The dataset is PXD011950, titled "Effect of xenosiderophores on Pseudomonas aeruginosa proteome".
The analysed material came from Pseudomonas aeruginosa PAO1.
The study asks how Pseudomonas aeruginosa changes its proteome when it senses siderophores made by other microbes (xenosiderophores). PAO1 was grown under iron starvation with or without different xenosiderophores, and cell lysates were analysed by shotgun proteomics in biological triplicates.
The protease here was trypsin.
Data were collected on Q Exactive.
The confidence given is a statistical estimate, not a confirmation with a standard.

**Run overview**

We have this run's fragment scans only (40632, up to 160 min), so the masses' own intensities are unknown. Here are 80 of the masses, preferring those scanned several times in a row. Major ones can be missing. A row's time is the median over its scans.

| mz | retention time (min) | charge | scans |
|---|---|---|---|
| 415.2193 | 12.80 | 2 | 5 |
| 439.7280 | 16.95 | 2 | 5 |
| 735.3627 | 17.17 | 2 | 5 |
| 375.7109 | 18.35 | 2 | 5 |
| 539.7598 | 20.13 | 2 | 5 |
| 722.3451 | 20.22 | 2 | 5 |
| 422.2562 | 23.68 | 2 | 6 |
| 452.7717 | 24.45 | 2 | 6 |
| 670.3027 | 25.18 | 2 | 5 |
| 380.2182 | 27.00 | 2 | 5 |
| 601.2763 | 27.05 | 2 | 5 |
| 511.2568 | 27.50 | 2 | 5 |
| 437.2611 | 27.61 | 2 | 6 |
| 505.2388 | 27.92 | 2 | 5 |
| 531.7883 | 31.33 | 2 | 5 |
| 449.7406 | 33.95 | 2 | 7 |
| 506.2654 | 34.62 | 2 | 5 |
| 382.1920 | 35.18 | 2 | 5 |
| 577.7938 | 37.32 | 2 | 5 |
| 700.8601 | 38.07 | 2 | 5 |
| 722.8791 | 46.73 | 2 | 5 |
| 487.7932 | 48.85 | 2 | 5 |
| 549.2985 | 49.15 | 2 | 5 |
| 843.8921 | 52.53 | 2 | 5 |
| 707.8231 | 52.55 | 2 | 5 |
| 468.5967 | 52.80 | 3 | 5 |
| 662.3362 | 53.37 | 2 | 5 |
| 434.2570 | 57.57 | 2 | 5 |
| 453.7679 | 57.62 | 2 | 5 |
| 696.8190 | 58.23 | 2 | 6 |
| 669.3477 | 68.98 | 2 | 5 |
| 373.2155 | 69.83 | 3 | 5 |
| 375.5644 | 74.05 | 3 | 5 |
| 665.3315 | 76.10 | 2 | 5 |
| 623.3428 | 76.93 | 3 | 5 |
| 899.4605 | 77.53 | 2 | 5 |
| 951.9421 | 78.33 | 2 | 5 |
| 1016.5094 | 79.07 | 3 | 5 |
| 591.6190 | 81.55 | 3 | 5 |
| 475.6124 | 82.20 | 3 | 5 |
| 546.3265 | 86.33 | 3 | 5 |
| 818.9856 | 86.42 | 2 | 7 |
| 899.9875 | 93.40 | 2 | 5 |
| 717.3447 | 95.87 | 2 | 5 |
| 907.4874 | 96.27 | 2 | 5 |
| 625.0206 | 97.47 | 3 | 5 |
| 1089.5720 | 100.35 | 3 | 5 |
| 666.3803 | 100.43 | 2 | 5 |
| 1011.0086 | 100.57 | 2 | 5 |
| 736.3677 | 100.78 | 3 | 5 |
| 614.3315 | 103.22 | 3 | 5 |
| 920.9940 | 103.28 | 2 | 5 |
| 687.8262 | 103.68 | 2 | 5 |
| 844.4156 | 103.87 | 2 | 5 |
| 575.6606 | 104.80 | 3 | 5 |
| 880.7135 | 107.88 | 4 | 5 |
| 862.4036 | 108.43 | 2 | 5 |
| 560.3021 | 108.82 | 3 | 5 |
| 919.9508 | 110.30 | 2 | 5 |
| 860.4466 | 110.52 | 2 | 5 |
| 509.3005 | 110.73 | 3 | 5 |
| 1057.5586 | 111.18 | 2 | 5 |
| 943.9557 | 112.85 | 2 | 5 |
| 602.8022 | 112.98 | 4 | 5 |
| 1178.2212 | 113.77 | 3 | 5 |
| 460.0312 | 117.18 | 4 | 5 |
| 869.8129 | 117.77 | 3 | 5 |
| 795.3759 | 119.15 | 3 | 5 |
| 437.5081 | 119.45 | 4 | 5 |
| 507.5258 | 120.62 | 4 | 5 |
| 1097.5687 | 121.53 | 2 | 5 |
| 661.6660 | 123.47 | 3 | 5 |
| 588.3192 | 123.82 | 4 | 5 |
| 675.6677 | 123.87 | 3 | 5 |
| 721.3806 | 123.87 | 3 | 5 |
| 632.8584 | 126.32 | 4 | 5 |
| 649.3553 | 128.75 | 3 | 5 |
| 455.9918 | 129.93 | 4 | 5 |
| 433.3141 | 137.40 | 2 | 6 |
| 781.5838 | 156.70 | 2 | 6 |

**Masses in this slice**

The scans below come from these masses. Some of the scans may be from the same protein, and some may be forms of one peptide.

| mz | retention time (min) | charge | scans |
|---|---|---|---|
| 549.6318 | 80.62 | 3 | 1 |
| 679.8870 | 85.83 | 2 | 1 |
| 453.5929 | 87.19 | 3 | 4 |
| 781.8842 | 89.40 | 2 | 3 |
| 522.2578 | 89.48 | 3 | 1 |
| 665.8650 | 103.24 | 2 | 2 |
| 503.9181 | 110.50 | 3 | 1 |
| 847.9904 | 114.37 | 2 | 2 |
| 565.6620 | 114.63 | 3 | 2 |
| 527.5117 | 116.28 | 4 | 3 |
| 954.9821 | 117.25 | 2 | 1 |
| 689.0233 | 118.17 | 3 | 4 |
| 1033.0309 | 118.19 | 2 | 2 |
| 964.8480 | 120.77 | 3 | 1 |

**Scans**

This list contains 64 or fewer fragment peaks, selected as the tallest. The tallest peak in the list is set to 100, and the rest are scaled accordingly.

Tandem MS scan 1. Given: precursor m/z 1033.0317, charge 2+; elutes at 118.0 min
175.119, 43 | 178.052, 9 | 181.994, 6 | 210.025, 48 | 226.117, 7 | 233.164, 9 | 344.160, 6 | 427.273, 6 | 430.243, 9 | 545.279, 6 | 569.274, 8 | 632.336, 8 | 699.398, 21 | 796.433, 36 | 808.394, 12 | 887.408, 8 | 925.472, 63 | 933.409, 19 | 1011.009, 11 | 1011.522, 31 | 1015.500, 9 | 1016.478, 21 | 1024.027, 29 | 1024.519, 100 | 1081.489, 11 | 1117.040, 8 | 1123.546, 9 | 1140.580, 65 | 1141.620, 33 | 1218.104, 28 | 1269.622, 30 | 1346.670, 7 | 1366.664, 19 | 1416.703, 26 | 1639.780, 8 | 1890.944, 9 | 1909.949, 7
Ranked matches:
#1 RGVAAMLPTQDEFPYTIR (prob. 0.90)
Peaks accounted for: 175.119 = y1 +R, 796.433 = y6, 925.472 = y7 +E, 1366.664 = y11, 699.398 = b7, 1140.580 = b11, 1269.622 = b12 +E, 1416.703 = b13 +F, 1890.944 = b17, 632.336 = y5-NH3, 1123.546 = b11-NH3, 1024.027 = p-H2O^2+, 1024.519 = p-NH3^2+

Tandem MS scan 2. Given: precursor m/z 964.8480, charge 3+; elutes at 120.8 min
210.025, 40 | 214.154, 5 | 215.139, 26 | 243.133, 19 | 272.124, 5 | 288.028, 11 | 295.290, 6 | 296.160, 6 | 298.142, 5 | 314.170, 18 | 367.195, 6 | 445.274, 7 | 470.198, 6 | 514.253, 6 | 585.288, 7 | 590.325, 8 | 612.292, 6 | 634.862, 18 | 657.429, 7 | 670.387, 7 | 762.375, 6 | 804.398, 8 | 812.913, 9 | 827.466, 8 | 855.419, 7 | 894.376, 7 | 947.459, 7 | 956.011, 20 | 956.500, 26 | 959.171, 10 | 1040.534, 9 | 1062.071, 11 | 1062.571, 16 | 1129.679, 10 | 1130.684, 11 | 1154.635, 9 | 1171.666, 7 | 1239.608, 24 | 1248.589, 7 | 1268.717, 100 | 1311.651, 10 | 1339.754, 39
Ranked matches:
#1 ELAAEAGKPAWDWKAPAENTVLVNAIK (prob. 0.90)
Peaks accounted for: 445.274 = y4, 657.429 = y6 +LV, 1171.666 = y11, 1268.717 = y12 +P, 634.862 = y12^2+, 1339.754 = y13 +A, 670.387 = y13^2+, 827.466 = y15^2+ +WK, 1062.071 = y19^2+, 1154.635 = y21^2+ +GK, 243.133 = b2 +EL, 314.170 = b3 +A, 514.253 = b5 +AE, 585.288 = b6 +A, 1239.608 = b12, 812.913 = b15^2+ +WKA, 296.160 = b3-H2O, 367.195 = b4-H2O, 804.398 = b15-NH3^2+, 215.139 = a2, 959.171 = p-NH3^3+, 272.124 = internal AAE, 1062.571 = y19^2+ iso1

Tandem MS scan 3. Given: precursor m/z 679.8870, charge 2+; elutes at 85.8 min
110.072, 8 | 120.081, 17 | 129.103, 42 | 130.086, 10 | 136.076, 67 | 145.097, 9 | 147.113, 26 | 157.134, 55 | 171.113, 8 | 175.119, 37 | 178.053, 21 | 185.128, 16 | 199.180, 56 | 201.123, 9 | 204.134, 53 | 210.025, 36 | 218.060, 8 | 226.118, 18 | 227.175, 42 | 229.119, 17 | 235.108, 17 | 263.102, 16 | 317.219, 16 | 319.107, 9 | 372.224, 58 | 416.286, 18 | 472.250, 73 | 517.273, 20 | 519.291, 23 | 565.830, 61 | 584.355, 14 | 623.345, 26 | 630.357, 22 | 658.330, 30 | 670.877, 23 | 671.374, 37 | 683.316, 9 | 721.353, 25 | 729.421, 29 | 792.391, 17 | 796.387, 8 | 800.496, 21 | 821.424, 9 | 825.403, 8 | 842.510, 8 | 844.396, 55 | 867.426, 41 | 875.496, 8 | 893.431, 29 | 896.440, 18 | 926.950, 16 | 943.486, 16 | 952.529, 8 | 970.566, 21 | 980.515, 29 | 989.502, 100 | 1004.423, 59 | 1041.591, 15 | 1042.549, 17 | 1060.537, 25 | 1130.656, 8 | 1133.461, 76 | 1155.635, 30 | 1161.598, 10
Ranked matches:
#1 IDSDKIRDVIGK (prob. 0.99)
Peaks accounted for: 147.113 = y1 +K, 204.134 = y2 +G, 317.219 = y3 +I, 416.286 = y4 +V, 800.496 = y7 +IRD, 1130.656 = y10 +SDK, 565.830 = y10^2+, 623.345 = y11^2+ +D, 229.119 = b2 +ID, 943.486 = b8, 472.250 = b8^2+, 1042.549 = b9 +V, 1155.635 = b10 +I, 129.103 = y1-H2O, 130.086 = y1-NH3, 201.123 = a2, 670.877 = p-H2O^2+, 671.374 = p-NH3^2+

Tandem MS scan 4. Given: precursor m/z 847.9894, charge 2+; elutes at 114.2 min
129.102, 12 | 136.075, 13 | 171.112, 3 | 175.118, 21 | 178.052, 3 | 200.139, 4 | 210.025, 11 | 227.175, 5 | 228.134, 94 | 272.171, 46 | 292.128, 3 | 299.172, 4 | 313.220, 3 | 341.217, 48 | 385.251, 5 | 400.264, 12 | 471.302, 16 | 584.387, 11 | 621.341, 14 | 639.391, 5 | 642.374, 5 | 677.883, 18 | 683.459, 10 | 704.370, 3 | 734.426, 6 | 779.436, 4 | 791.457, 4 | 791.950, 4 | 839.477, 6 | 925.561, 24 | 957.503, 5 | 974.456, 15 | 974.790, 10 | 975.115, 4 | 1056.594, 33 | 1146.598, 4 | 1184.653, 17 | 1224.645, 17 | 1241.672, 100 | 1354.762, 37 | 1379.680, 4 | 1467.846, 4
Ranked matches:
#1 LNILGQMNQVIAKPR (prob. 0.99)
Peaks accounted for: 175.118 = y1 +R, 272.171 = y2 +P, 400.264 = y3 +K, 471.302 = y4 +A, 584.387 = y5 +I, 683.459 = y6 +V, 925.561 = y8 +NQ, 1056.594 = y9 +M, 1184.653 = y10 +Q, 1241.672 = y11 +G, 621.341 = y11^2+, 1354.762 = y12 +L, 677.883 = y12^2+, 1467.846 = y13 +I, 734.426 = y13^2+, 228.134 = b2 +LN, 341.217 = b3 +I, 1224.645 = y11-NH3, 200.139 = a2, 313.220 = a3, 839.477 = p-NH3^2+, 171.112 = internal LG, 227.175 = internal IL, 299.172 = internal LGQ

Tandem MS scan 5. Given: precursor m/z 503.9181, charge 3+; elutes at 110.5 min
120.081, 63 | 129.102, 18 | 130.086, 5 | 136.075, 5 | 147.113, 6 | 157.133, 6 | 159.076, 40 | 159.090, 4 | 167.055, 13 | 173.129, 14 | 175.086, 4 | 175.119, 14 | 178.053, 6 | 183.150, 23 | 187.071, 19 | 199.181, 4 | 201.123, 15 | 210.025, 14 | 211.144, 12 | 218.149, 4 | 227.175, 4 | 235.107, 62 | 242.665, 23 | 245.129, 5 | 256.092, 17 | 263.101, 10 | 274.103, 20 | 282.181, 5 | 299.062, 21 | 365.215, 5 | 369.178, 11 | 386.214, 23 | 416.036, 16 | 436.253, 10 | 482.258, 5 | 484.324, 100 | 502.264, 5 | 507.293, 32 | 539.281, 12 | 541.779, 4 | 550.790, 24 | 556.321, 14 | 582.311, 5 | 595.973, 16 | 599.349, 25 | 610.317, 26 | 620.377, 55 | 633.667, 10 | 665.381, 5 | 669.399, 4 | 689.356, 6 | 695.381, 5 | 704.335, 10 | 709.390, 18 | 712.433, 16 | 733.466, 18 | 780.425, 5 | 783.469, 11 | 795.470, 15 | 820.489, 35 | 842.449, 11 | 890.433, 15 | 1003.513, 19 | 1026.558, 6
Ranked matches:
#1 DFFPLSVHYQEK (prob. 0.99)
Peaks accounted for: 147.113 = y1 +K, 704.335 = y5, 890.433 = y7 +SV, 1003.513 = y8 +L, 502.264 = y8^2+, 550.790 = y9^2+ +P, 263.101 = b2 +DF, 129.102 = y1-H2O, 130.086 = y1-NH3, 541.779 = y9-H2O^2+, 235.107 = a2, 120.081 = Imm-F, 136.075 = Imm-Y
Likely interfering peptide: GVRPGDLFLAVPGGR (3+, m/z 504.29): 175.119 = y1, 386.214 = y4, 556.321 = y6, 669.399 = y7, 695.381 = b7, 842.449 = b8

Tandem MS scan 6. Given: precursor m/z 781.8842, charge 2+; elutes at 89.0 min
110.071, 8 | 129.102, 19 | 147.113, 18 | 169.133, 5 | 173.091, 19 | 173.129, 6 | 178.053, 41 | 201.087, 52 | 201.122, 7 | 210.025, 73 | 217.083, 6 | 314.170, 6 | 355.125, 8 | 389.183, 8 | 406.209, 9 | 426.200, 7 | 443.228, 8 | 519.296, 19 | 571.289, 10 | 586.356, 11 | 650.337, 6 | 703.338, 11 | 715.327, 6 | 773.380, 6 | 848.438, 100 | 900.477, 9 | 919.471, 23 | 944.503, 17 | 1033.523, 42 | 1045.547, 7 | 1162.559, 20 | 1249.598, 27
Ranked matches:
#1 AELSENAPTMLQMK (prob. 0.99)
Peaks accounted for: 147.113 = y1 +K, 406.209 = y3 +QM, 519.296 = y4 +L, 650.337 = y5 +M, 848.438 = y7 +PT, 919.471 = y8 +A, 1033.523 = y9 +N, 1162.559 = y10 +E, 1249.598 = y11 +S, 201.087 = b2 +AE, 314.170 = b3 +L, 715.327 = b7, 129.102 = y1-H2O, 389.183 = y3-NH3, 173.091 = a2, 173.129 = internal LS-CO, 201.122 = internal LS, 217.083 = internal SE, 571.289 = internal PTMLQ

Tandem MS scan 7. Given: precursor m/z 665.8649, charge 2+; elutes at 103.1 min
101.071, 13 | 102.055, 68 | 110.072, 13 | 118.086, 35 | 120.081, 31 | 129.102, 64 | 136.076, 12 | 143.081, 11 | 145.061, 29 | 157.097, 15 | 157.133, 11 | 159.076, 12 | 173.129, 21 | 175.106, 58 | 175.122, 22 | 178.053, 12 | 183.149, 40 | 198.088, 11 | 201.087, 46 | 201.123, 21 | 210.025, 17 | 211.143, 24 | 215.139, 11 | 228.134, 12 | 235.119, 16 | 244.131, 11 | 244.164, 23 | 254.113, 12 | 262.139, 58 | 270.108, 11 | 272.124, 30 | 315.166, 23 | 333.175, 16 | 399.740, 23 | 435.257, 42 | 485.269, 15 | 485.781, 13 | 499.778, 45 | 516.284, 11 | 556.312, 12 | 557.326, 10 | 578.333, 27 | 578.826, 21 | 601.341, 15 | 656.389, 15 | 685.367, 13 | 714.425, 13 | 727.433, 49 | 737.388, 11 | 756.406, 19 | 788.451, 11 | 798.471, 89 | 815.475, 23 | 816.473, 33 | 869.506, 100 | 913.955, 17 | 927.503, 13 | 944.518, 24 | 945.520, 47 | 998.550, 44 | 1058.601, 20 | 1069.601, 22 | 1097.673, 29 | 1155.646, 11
Ranked matches:
#1 LSIKDVAAAEASGV (prob. 0.99)
Peaks accounted for: 118.086 = y1 +V, 175.106 = y2 +G, 262.139 = y3 +S, 333.175 = y4 +A, 201.123 = b2 +LS, 557.326 = b5 +IKD, 656.389 = b6 +V, 727.433 = b7 +A, 798.471 = b8 +A, 399.740 = b8^2+, 869.506 = b9 +A, 435.257 = b9^2+, 998.550 = b10 +E, 499.778 = b10^2+, 157.097 = y2-H2O, 244.131 = y3-H2O, 315.166 = y4-H2O, 173.129 = a2, 143.081 = internal AA, 145.061 = internal SG, 159.076 = internal AS, 201.087 = internal AE, 254.113 = internal AAE-H2O, 272.124 = internal AAE, 102.055 = Imm-E

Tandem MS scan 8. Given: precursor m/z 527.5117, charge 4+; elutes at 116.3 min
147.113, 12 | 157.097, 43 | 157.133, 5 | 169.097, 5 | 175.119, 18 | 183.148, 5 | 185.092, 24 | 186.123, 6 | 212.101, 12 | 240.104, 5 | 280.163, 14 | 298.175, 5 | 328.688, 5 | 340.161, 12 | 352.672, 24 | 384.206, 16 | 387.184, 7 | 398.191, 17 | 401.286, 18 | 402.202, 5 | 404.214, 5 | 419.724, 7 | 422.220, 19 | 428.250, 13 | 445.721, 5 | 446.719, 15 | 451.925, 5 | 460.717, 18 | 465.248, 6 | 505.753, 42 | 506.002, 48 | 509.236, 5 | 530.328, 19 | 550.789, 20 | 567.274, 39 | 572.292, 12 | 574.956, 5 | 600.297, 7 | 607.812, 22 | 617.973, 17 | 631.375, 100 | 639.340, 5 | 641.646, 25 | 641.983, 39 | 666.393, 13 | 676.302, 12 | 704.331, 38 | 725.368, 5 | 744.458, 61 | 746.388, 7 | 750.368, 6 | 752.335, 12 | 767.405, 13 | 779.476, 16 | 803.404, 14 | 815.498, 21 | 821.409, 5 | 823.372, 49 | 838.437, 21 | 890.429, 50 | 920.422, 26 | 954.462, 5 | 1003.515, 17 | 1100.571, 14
Against scan 5, the neutral mass is about 597.29 Da heavier. The peaks in common include that scan's y1, y5, y7, y8 and y9^2+.
Ranked matches:
#1 SPAEGRDFFPLSVHYQEK (prob. 0.99)
Peaks accounted for: 147.113 = y1 +K, 404.214 = y3 +QE, 567.274 = y4 +Y, 704.331 = y5 +H, 352.672 = y5^2+, 803.404 = y6 +V, 402.202 = y6^2+, 890.429 = y7 +S, 445.721 = y7^2+, 1003.515 = y8 +L, 1100.571 = y9 +P, 550.789 = y9^2+, 574.956 = y14^3+, 617.973 = y15^3+ +E, 641.646 = y16^3+ +A, 505.753 = y17^4+ +P, 185.092 = b2 +SP, 387.184 = y3-NH3, 600.297 = b11-H2O^2+, 157.097 = a2, 280.163 = internal PLS-H2O, 298.175 = internal PLS, 506.002 = y17^4+ iso1, 641.983 = y16^3+ iso1

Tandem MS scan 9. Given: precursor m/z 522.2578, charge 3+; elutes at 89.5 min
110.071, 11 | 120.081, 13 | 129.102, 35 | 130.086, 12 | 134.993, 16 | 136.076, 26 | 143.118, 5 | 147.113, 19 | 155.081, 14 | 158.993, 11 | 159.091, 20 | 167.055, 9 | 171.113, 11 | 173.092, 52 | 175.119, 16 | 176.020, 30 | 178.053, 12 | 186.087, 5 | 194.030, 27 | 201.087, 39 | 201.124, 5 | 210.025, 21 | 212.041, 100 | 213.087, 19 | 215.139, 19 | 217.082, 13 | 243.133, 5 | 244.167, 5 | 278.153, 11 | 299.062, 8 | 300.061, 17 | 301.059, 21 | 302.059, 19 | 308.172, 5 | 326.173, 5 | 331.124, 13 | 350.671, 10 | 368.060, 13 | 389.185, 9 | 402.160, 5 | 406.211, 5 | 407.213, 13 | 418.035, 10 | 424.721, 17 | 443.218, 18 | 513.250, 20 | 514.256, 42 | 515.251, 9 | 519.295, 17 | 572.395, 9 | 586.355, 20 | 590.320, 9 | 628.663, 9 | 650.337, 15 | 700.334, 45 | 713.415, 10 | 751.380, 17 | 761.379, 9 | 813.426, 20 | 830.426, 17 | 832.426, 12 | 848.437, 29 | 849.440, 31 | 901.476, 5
Ranked matches:
#1 AELSENAPTMLQMK as its M+2 isotope (prob. 0.98)
Peaks accounted for: 147.113 = y1 +K, 278.153 = y2 +M, 406.211 = y3 +Q, 519.295 = y4 +L, 650.337 = y5 +M, 751.380 = y6 +T, 848.437 = y7 +P, 424.721 = y7^2+, 201.087 = b2 +AE, 129.102 = y1-H2O, 130.086 = y1-NH3, 389.185 = y3-NH3, 830.426 = y7-H2O, 173.092 = a2, 331.124 = internal SEN, 402.160 = internal SENA, 849.440 = y7 iso1

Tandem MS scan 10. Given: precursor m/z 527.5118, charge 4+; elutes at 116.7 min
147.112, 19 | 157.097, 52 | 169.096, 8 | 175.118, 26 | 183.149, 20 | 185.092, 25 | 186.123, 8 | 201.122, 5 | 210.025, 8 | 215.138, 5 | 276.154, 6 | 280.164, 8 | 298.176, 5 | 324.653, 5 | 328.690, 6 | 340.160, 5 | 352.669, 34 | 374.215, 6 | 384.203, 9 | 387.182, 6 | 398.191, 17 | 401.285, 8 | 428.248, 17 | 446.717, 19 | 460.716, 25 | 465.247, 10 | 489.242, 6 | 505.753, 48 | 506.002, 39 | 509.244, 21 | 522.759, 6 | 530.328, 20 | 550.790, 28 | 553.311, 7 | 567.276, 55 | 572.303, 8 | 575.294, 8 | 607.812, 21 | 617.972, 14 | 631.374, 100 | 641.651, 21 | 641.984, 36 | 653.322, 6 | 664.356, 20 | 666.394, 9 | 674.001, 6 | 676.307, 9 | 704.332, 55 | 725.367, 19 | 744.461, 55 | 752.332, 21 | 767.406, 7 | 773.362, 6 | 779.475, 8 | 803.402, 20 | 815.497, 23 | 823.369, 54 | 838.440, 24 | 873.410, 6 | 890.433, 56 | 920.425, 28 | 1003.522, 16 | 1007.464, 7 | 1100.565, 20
The same precursor as scan 8 and at about the same time. Shared peaks include scan 8's y6, y7, y8, y9, y9^2+, y15^3+, y16^3+ and y17^4+.
Ranked matches:
#1 SPAEGRDFFPLSVHYQEK (prob. 0.99)
Peaks accounted for: 147.112 = y1 +K, 276.154 = y2 +E, 567.276 = y4 +YQ, 704.332 = y5 +H, 352.669 = y5^2+, 803.402 = y6 +V, 890.433 = y7 +S, 1003.522 = y8 +L, 1100.565 = y9 +P, 550.790 = y9^2+, 617.972 = y15^3+, 641.651 = y16^3+ +A, 674.001 = y17^3+ +P, 505.753 = y17^4+, 185.092 = b2 +SP, 1007.464 = b9, 387.182 = y3-NH3, 873.410 = y7-NH3, 157.097 = a2, 280.164 = internal PLS-H2O, 298.176 = internal PLS, 506.002 = y17^4+ iso1, 641.984 = y16^3+ iso1

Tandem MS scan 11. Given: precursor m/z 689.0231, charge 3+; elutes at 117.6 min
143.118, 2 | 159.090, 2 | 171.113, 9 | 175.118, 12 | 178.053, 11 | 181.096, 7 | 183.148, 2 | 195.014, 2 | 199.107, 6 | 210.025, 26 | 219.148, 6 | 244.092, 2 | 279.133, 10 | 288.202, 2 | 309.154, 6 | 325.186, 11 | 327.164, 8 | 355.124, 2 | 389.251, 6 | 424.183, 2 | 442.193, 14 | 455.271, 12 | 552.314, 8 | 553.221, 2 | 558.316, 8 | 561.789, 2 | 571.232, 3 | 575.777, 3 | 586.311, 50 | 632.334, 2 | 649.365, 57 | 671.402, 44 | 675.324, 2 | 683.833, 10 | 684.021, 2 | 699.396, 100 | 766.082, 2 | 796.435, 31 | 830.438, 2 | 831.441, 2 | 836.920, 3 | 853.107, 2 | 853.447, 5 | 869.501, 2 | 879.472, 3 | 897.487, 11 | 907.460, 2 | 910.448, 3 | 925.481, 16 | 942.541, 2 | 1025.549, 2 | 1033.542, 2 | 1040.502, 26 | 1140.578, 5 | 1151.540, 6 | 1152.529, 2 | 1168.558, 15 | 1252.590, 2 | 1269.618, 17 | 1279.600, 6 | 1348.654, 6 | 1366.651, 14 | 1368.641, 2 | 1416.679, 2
The same neutral mass as scan 1, in a different charge state and at about the same time. Shared peaks include that scan's b7, b11, b12, b13, y1, y7 and y11.
Ranked matches:
#1 RGVAAMLPTQDEFPYTIR (prob. 0.99)
Peaks accounted for: 175.118 = y1 +R, 288.202 = y2 +I, 389.251 = y3 +T, 552.314 = y4 +Y, 649.365 = y5 +P, 325.186 = y5^2+, 925.481 = y7 +EF, 1040.502 = y8 +D, 1168.558 = y9 +Q, 1366.651 = y11 +PT, 683.833 = y11^2+, 455.271 = b5, 586.311 = b6 +M, 699.396 = b7 +L, 897.487 = b9 +PT, 1025.549 = b10 +Q, 1140.578 = b11 +D, 1269.618 = b12 +E, 1416.679 = b13 +F, 632.334 = y5-NH3, 907.460 = y7-H2O, 1151.540 = y9-NH3, 575.777 = y9-H2O^2+, 1348.654 = y11-H2O, 675.324 = y11-NH3^2+, 561.789 = b11-H2O^2+, 1252.590 = b12-NH3, 558.316 = a6, 671.402 = a7, 869.501 = a9, 143.118 = internal VA-CO, 171.113 = internal VA, 181.096 = internal PT-H2O, 199.107 = internal PT, 244.092 = internal QD, 309.154 = internal PTQ-H2O, 327.164 = internal PTQ, 442.193 = internal PTQD, 571.232 = internal PTQDE

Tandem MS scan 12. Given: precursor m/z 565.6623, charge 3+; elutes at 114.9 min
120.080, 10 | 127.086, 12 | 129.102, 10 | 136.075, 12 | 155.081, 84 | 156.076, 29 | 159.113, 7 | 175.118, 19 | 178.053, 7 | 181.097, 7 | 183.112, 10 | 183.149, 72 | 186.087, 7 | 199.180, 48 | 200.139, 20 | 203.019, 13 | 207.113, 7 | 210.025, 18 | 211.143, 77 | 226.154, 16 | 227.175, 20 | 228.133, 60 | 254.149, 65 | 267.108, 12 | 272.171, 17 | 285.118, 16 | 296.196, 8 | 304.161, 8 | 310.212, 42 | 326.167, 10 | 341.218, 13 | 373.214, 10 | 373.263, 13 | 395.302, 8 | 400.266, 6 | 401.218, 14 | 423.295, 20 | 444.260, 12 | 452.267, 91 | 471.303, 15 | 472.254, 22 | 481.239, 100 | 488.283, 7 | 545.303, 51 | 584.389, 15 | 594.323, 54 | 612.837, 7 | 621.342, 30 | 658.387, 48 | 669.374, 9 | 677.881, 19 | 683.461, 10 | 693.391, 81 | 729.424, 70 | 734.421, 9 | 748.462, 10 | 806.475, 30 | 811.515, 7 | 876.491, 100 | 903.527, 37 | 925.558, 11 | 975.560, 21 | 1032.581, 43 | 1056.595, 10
The same neutral mass as scan 4, at another charge. The peaks in common include scan 4's y4, y5, y6, y8, y9, y11^2+, y12^2+ and y13^2+.
Ranked matches:
#1 LNILGQMNQVIAKPR (prob. 0.99)
Peaks accounted for: 175.118 = y1 +R, 272.171 = y2 +P, 400.266 = y3 +K, 471.303 = y4 +A, 584.389 = y5 +I, 683.461 = y6 +V, 811.515 = y7 +Q, 925.558 = y8 +N, 1056.595 = y9 +M, 621.342 = y11^2+ +GQ, 677.881 = y12^2+ +L, 734.421 = y13^2+ +I, 228.133 = b2 +LN, 341.218 = b3 +I, 669.374 = y12-NH3^2+, 200.139 = a2

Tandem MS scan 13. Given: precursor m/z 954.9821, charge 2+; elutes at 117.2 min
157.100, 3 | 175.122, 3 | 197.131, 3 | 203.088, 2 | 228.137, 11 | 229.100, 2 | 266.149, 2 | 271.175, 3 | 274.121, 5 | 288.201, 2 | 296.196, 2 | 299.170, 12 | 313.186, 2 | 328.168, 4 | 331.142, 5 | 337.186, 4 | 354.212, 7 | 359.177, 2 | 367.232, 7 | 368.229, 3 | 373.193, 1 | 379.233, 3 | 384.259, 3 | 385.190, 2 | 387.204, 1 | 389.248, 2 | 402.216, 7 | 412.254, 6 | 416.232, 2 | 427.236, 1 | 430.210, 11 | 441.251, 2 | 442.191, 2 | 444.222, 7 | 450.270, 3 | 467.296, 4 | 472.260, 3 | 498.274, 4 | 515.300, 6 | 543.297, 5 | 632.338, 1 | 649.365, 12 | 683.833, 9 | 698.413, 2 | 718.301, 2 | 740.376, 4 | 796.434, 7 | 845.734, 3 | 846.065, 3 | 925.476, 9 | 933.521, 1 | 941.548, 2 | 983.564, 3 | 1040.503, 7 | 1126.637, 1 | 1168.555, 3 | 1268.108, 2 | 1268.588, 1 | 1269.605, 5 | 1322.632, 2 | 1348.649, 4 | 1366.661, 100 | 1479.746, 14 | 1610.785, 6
Against scan 11, this peptide measures about 156.10 Da lighter. The peaks in common include that scan's y2, y3, y5, y7, y8, y9, y11 and y11^2+. Moved by the same mass: that scan's b5 to 299.170 (b4 here), b6 to 430.210 (b5 here), b7 to 543.297 (b6 here).
Ranked matches:
#1 GVAAMLPTQDEFPYTIR (prob. 0.99)
Peaks accounted for: 288.201 = y2 +IR, 389.248 = y3 +T, 649.365 = y5 +PY, 796.434 = y6 +F, 925.476 = y7 +E, 1040.503 = y8 +D, 1168.555 = y9 +Q, 1269.605 = y10 +T, 1366.661 = y11 +P, 683.833 = y11^2+, 1479.746 = y12 +L, 740.376 = y12^2+, 1610.785 = y13 +M, 299.170 = b4, 430.210 = b5 +M, 543.297 = b6 +L, 271.175 = y2-NH3, 632.338 = y5-NH3, 1348.649 = y11-H2O, 402.216 = a5, 515.300 = a6, 274.121 = internal AAM, 387.204 = internal AAML, 442.191 = internal PTQD, 718.301 = internal PTQDEF

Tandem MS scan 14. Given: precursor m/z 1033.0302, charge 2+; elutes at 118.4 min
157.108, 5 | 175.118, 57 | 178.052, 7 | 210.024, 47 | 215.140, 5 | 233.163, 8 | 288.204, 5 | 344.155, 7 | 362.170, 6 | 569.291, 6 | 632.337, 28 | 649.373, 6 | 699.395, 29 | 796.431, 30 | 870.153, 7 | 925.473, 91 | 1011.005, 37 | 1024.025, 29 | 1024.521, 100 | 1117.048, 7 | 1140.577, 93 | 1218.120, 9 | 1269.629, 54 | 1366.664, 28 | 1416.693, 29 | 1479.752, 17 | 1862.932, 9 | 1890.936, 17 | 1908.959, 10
The same neutral mass as scan 11, at another charge. Shared peaks include scan 11's b11, b12, b13, y1, y2, y5, y7 and y11.
Ranked matches:
#1 RGVAAMLPTQDEFPYTIR (prob. 0.90)
Peaks accounted for: 175.118 = y1 +R, 288.204 = y2 +I, 649.373 = y5 +PYT, 796.431 = y6 +F, 925.473 = y7 +E, 1366.664 = y11, 1479.752 = y12 +L, 1908.959 = y17, 699.395 = b7, 1140.577 = b11, 1269.629 = b12 +E, 1416.693 = b13 +F, 1890.936 = b17, 157.108 = y1-H2O, 632.337 = y5-NH3, 569.291 = b6-NH3, 1024.025 = p-H2O^2+, 1024.521 = p-NH3^2+, 215.140 = internal TI, 362.170 = internal PYT

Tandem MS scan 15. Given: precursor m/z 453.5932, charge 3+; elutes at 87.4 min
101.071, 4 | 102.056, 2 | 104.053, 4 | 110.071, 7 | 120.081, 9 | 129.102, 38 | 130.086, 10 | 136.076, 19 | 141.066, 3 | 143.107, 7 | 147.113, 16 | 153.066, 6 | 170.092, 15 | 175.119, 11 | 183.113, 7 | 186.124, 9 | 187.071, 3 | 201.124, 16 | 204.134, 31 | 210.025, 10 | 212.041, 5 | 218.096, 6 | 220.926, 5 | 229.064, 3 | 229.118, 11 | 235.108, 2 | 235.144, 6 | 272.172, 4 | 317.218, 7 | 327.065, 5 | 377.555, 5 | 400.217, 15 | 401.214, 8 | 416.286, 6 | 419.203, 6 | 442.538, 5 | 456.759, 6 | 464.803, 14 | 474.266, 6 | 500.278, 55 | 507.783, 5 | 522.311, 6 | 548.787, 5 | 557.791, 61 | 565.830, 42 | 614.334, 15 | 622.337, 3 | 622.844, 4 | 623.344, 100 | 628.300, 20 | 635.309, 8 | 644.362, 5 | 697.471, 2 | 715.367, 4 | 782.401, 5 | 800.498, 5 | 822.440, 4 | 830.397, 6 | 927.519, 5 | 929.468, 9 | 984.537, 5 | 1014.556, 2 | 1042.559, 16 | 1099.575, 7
Same neutral mass as scan 3, in a different charge state, but 2 min later. Shared peaks include scan 3's b9, y1, y2, y3, y4, y7, y10^2+ and y11^2+.
Ranked matches:
#1 IDSDKIRDVIGK (prob. 0.99)
Peaks accounted for: 147.113 = y1 +K, 204.134 = y2 +G, 317.218 = y3 +I, 416.286 = y4 +V, 800.498 = y7 +IRD, 464.803 = y8^2+ +K, 522.311 = y9^2+ +D, 565.830 = y10^2+ +S, 377.555 = y10^3+, 623.344 = y11^2+ +D, 229.118 = b2 +ID, 1042.559 = b9, 129.102 = y1-H2O, 130.086 = y1-NH3, 186.124 = y2-H2O, 614.334 = y11-H2O^2+, 201.124 = a2, 1014.556 = a9

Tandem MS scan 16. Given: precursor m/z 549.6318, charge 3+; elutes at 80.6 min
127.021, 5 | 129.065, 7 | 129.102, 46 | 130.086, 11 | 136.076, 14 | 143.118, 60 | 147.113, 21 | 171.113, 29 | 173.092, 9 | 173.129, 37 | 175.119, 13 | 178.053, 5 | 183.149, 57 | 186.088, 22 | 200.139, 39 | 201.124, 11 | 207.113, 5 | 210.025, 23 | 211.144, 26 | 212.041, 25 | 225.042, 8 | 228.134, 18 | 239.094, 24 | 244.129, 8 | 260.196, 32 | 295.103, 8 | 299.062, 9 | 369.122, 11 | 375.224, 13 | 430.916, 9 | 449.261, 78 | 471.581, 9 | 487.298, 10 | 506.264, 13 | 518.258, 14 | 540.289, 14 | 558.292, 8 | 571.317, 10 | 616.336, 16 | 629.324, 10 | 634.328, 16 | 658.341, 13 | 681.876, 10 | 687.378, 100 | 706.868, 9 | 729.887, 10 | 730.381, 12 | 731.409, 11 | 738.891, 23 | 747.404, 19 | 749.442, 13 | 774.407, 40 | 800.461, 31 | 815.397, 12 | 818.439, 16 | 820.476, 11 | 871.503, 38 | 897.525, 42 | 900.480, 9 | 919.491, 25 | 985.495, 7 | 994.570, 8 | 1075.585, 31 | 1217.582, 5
Ranked matches:
#1 VAGTDKGVTALQMDIK (prob. 0.99)
Peaks accounted for: 147.113 = y1 +K, 260.196 = y2 +I, 375.224 = y3 +D, 506.264 = y4 +M, 634.328 = y5 +Q, 747.404 = y6 +L, 818.439 = y7 +A, 919.491 = y8 +T, 1075.585 = y10 +GV, 738.891 = y14^2+, 774.407 = y15^2+ +A, 171.113 = b2 +VA, 228.134 = b3 +G, 629.324 = b7, 900.480 = b10 +VTA, 571.317 = b12^2+ +LQ, 129.102 = y1-H2O, 130.086 = y1-NH3, 730.381 = y6-NH3, 729.887 = y14-H2O^2+, 143.118 = a2, 200.139 = a3

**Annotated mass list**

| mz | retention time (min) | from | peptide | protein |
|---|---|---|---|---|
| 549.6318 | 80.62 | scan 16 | VAGTDKGVTALQMDIK | pnp |
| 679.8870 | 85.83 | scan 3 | IDSDKIRDVIGK | pnp |
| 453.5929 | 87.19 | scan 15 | IDSDKIRDVIGK | pnp |
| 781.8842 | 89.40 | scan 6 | AELSENAPTMLQMK | pnp |
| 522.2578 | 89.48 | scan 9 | AELSENAPTMLQMK as its M+2 isotope | pnp |
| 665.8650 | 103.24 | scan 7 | LSIKDVAAAEASGV | pnp |
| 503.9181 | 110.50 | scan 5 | DFFPLSVHYQEK | pnp |
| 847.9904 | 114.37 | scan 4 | LNILGQMNQVIAKPR | pnp |
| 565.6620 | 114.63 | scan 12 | LNILGQMNQVIAKPR | pnp |
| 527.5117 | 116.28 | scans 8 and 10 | SPAEGRDFFPLSVHYQEK | pnp |
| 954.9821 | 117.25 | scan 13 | GVAAMLPTQDEFPYTIR | pnp |
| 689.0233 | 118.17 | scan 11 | RGVAAMLPTQDEFPYTIR | pnp |
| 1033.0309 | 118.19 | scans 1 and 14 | RGVAAMLPTQDEFPYTIR | pnp |
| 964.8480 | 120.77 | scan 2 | ELAAEAGKPAWDWKAPAENTVLVNAIK | pnp |

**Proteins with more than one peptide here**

- Scans 1, 2, 3, 4, 5, 6, 7, 8, 9, 10, 11, 12, 13, 14, 15 and 16: 10 peptides of Polyribonucleotide nucleotidyltransferase (pnp, Q9HV59). These scans cover residues 48-65, 221-247, 410-427, 496-511, 532-572 and 688-701 of its 701 residues.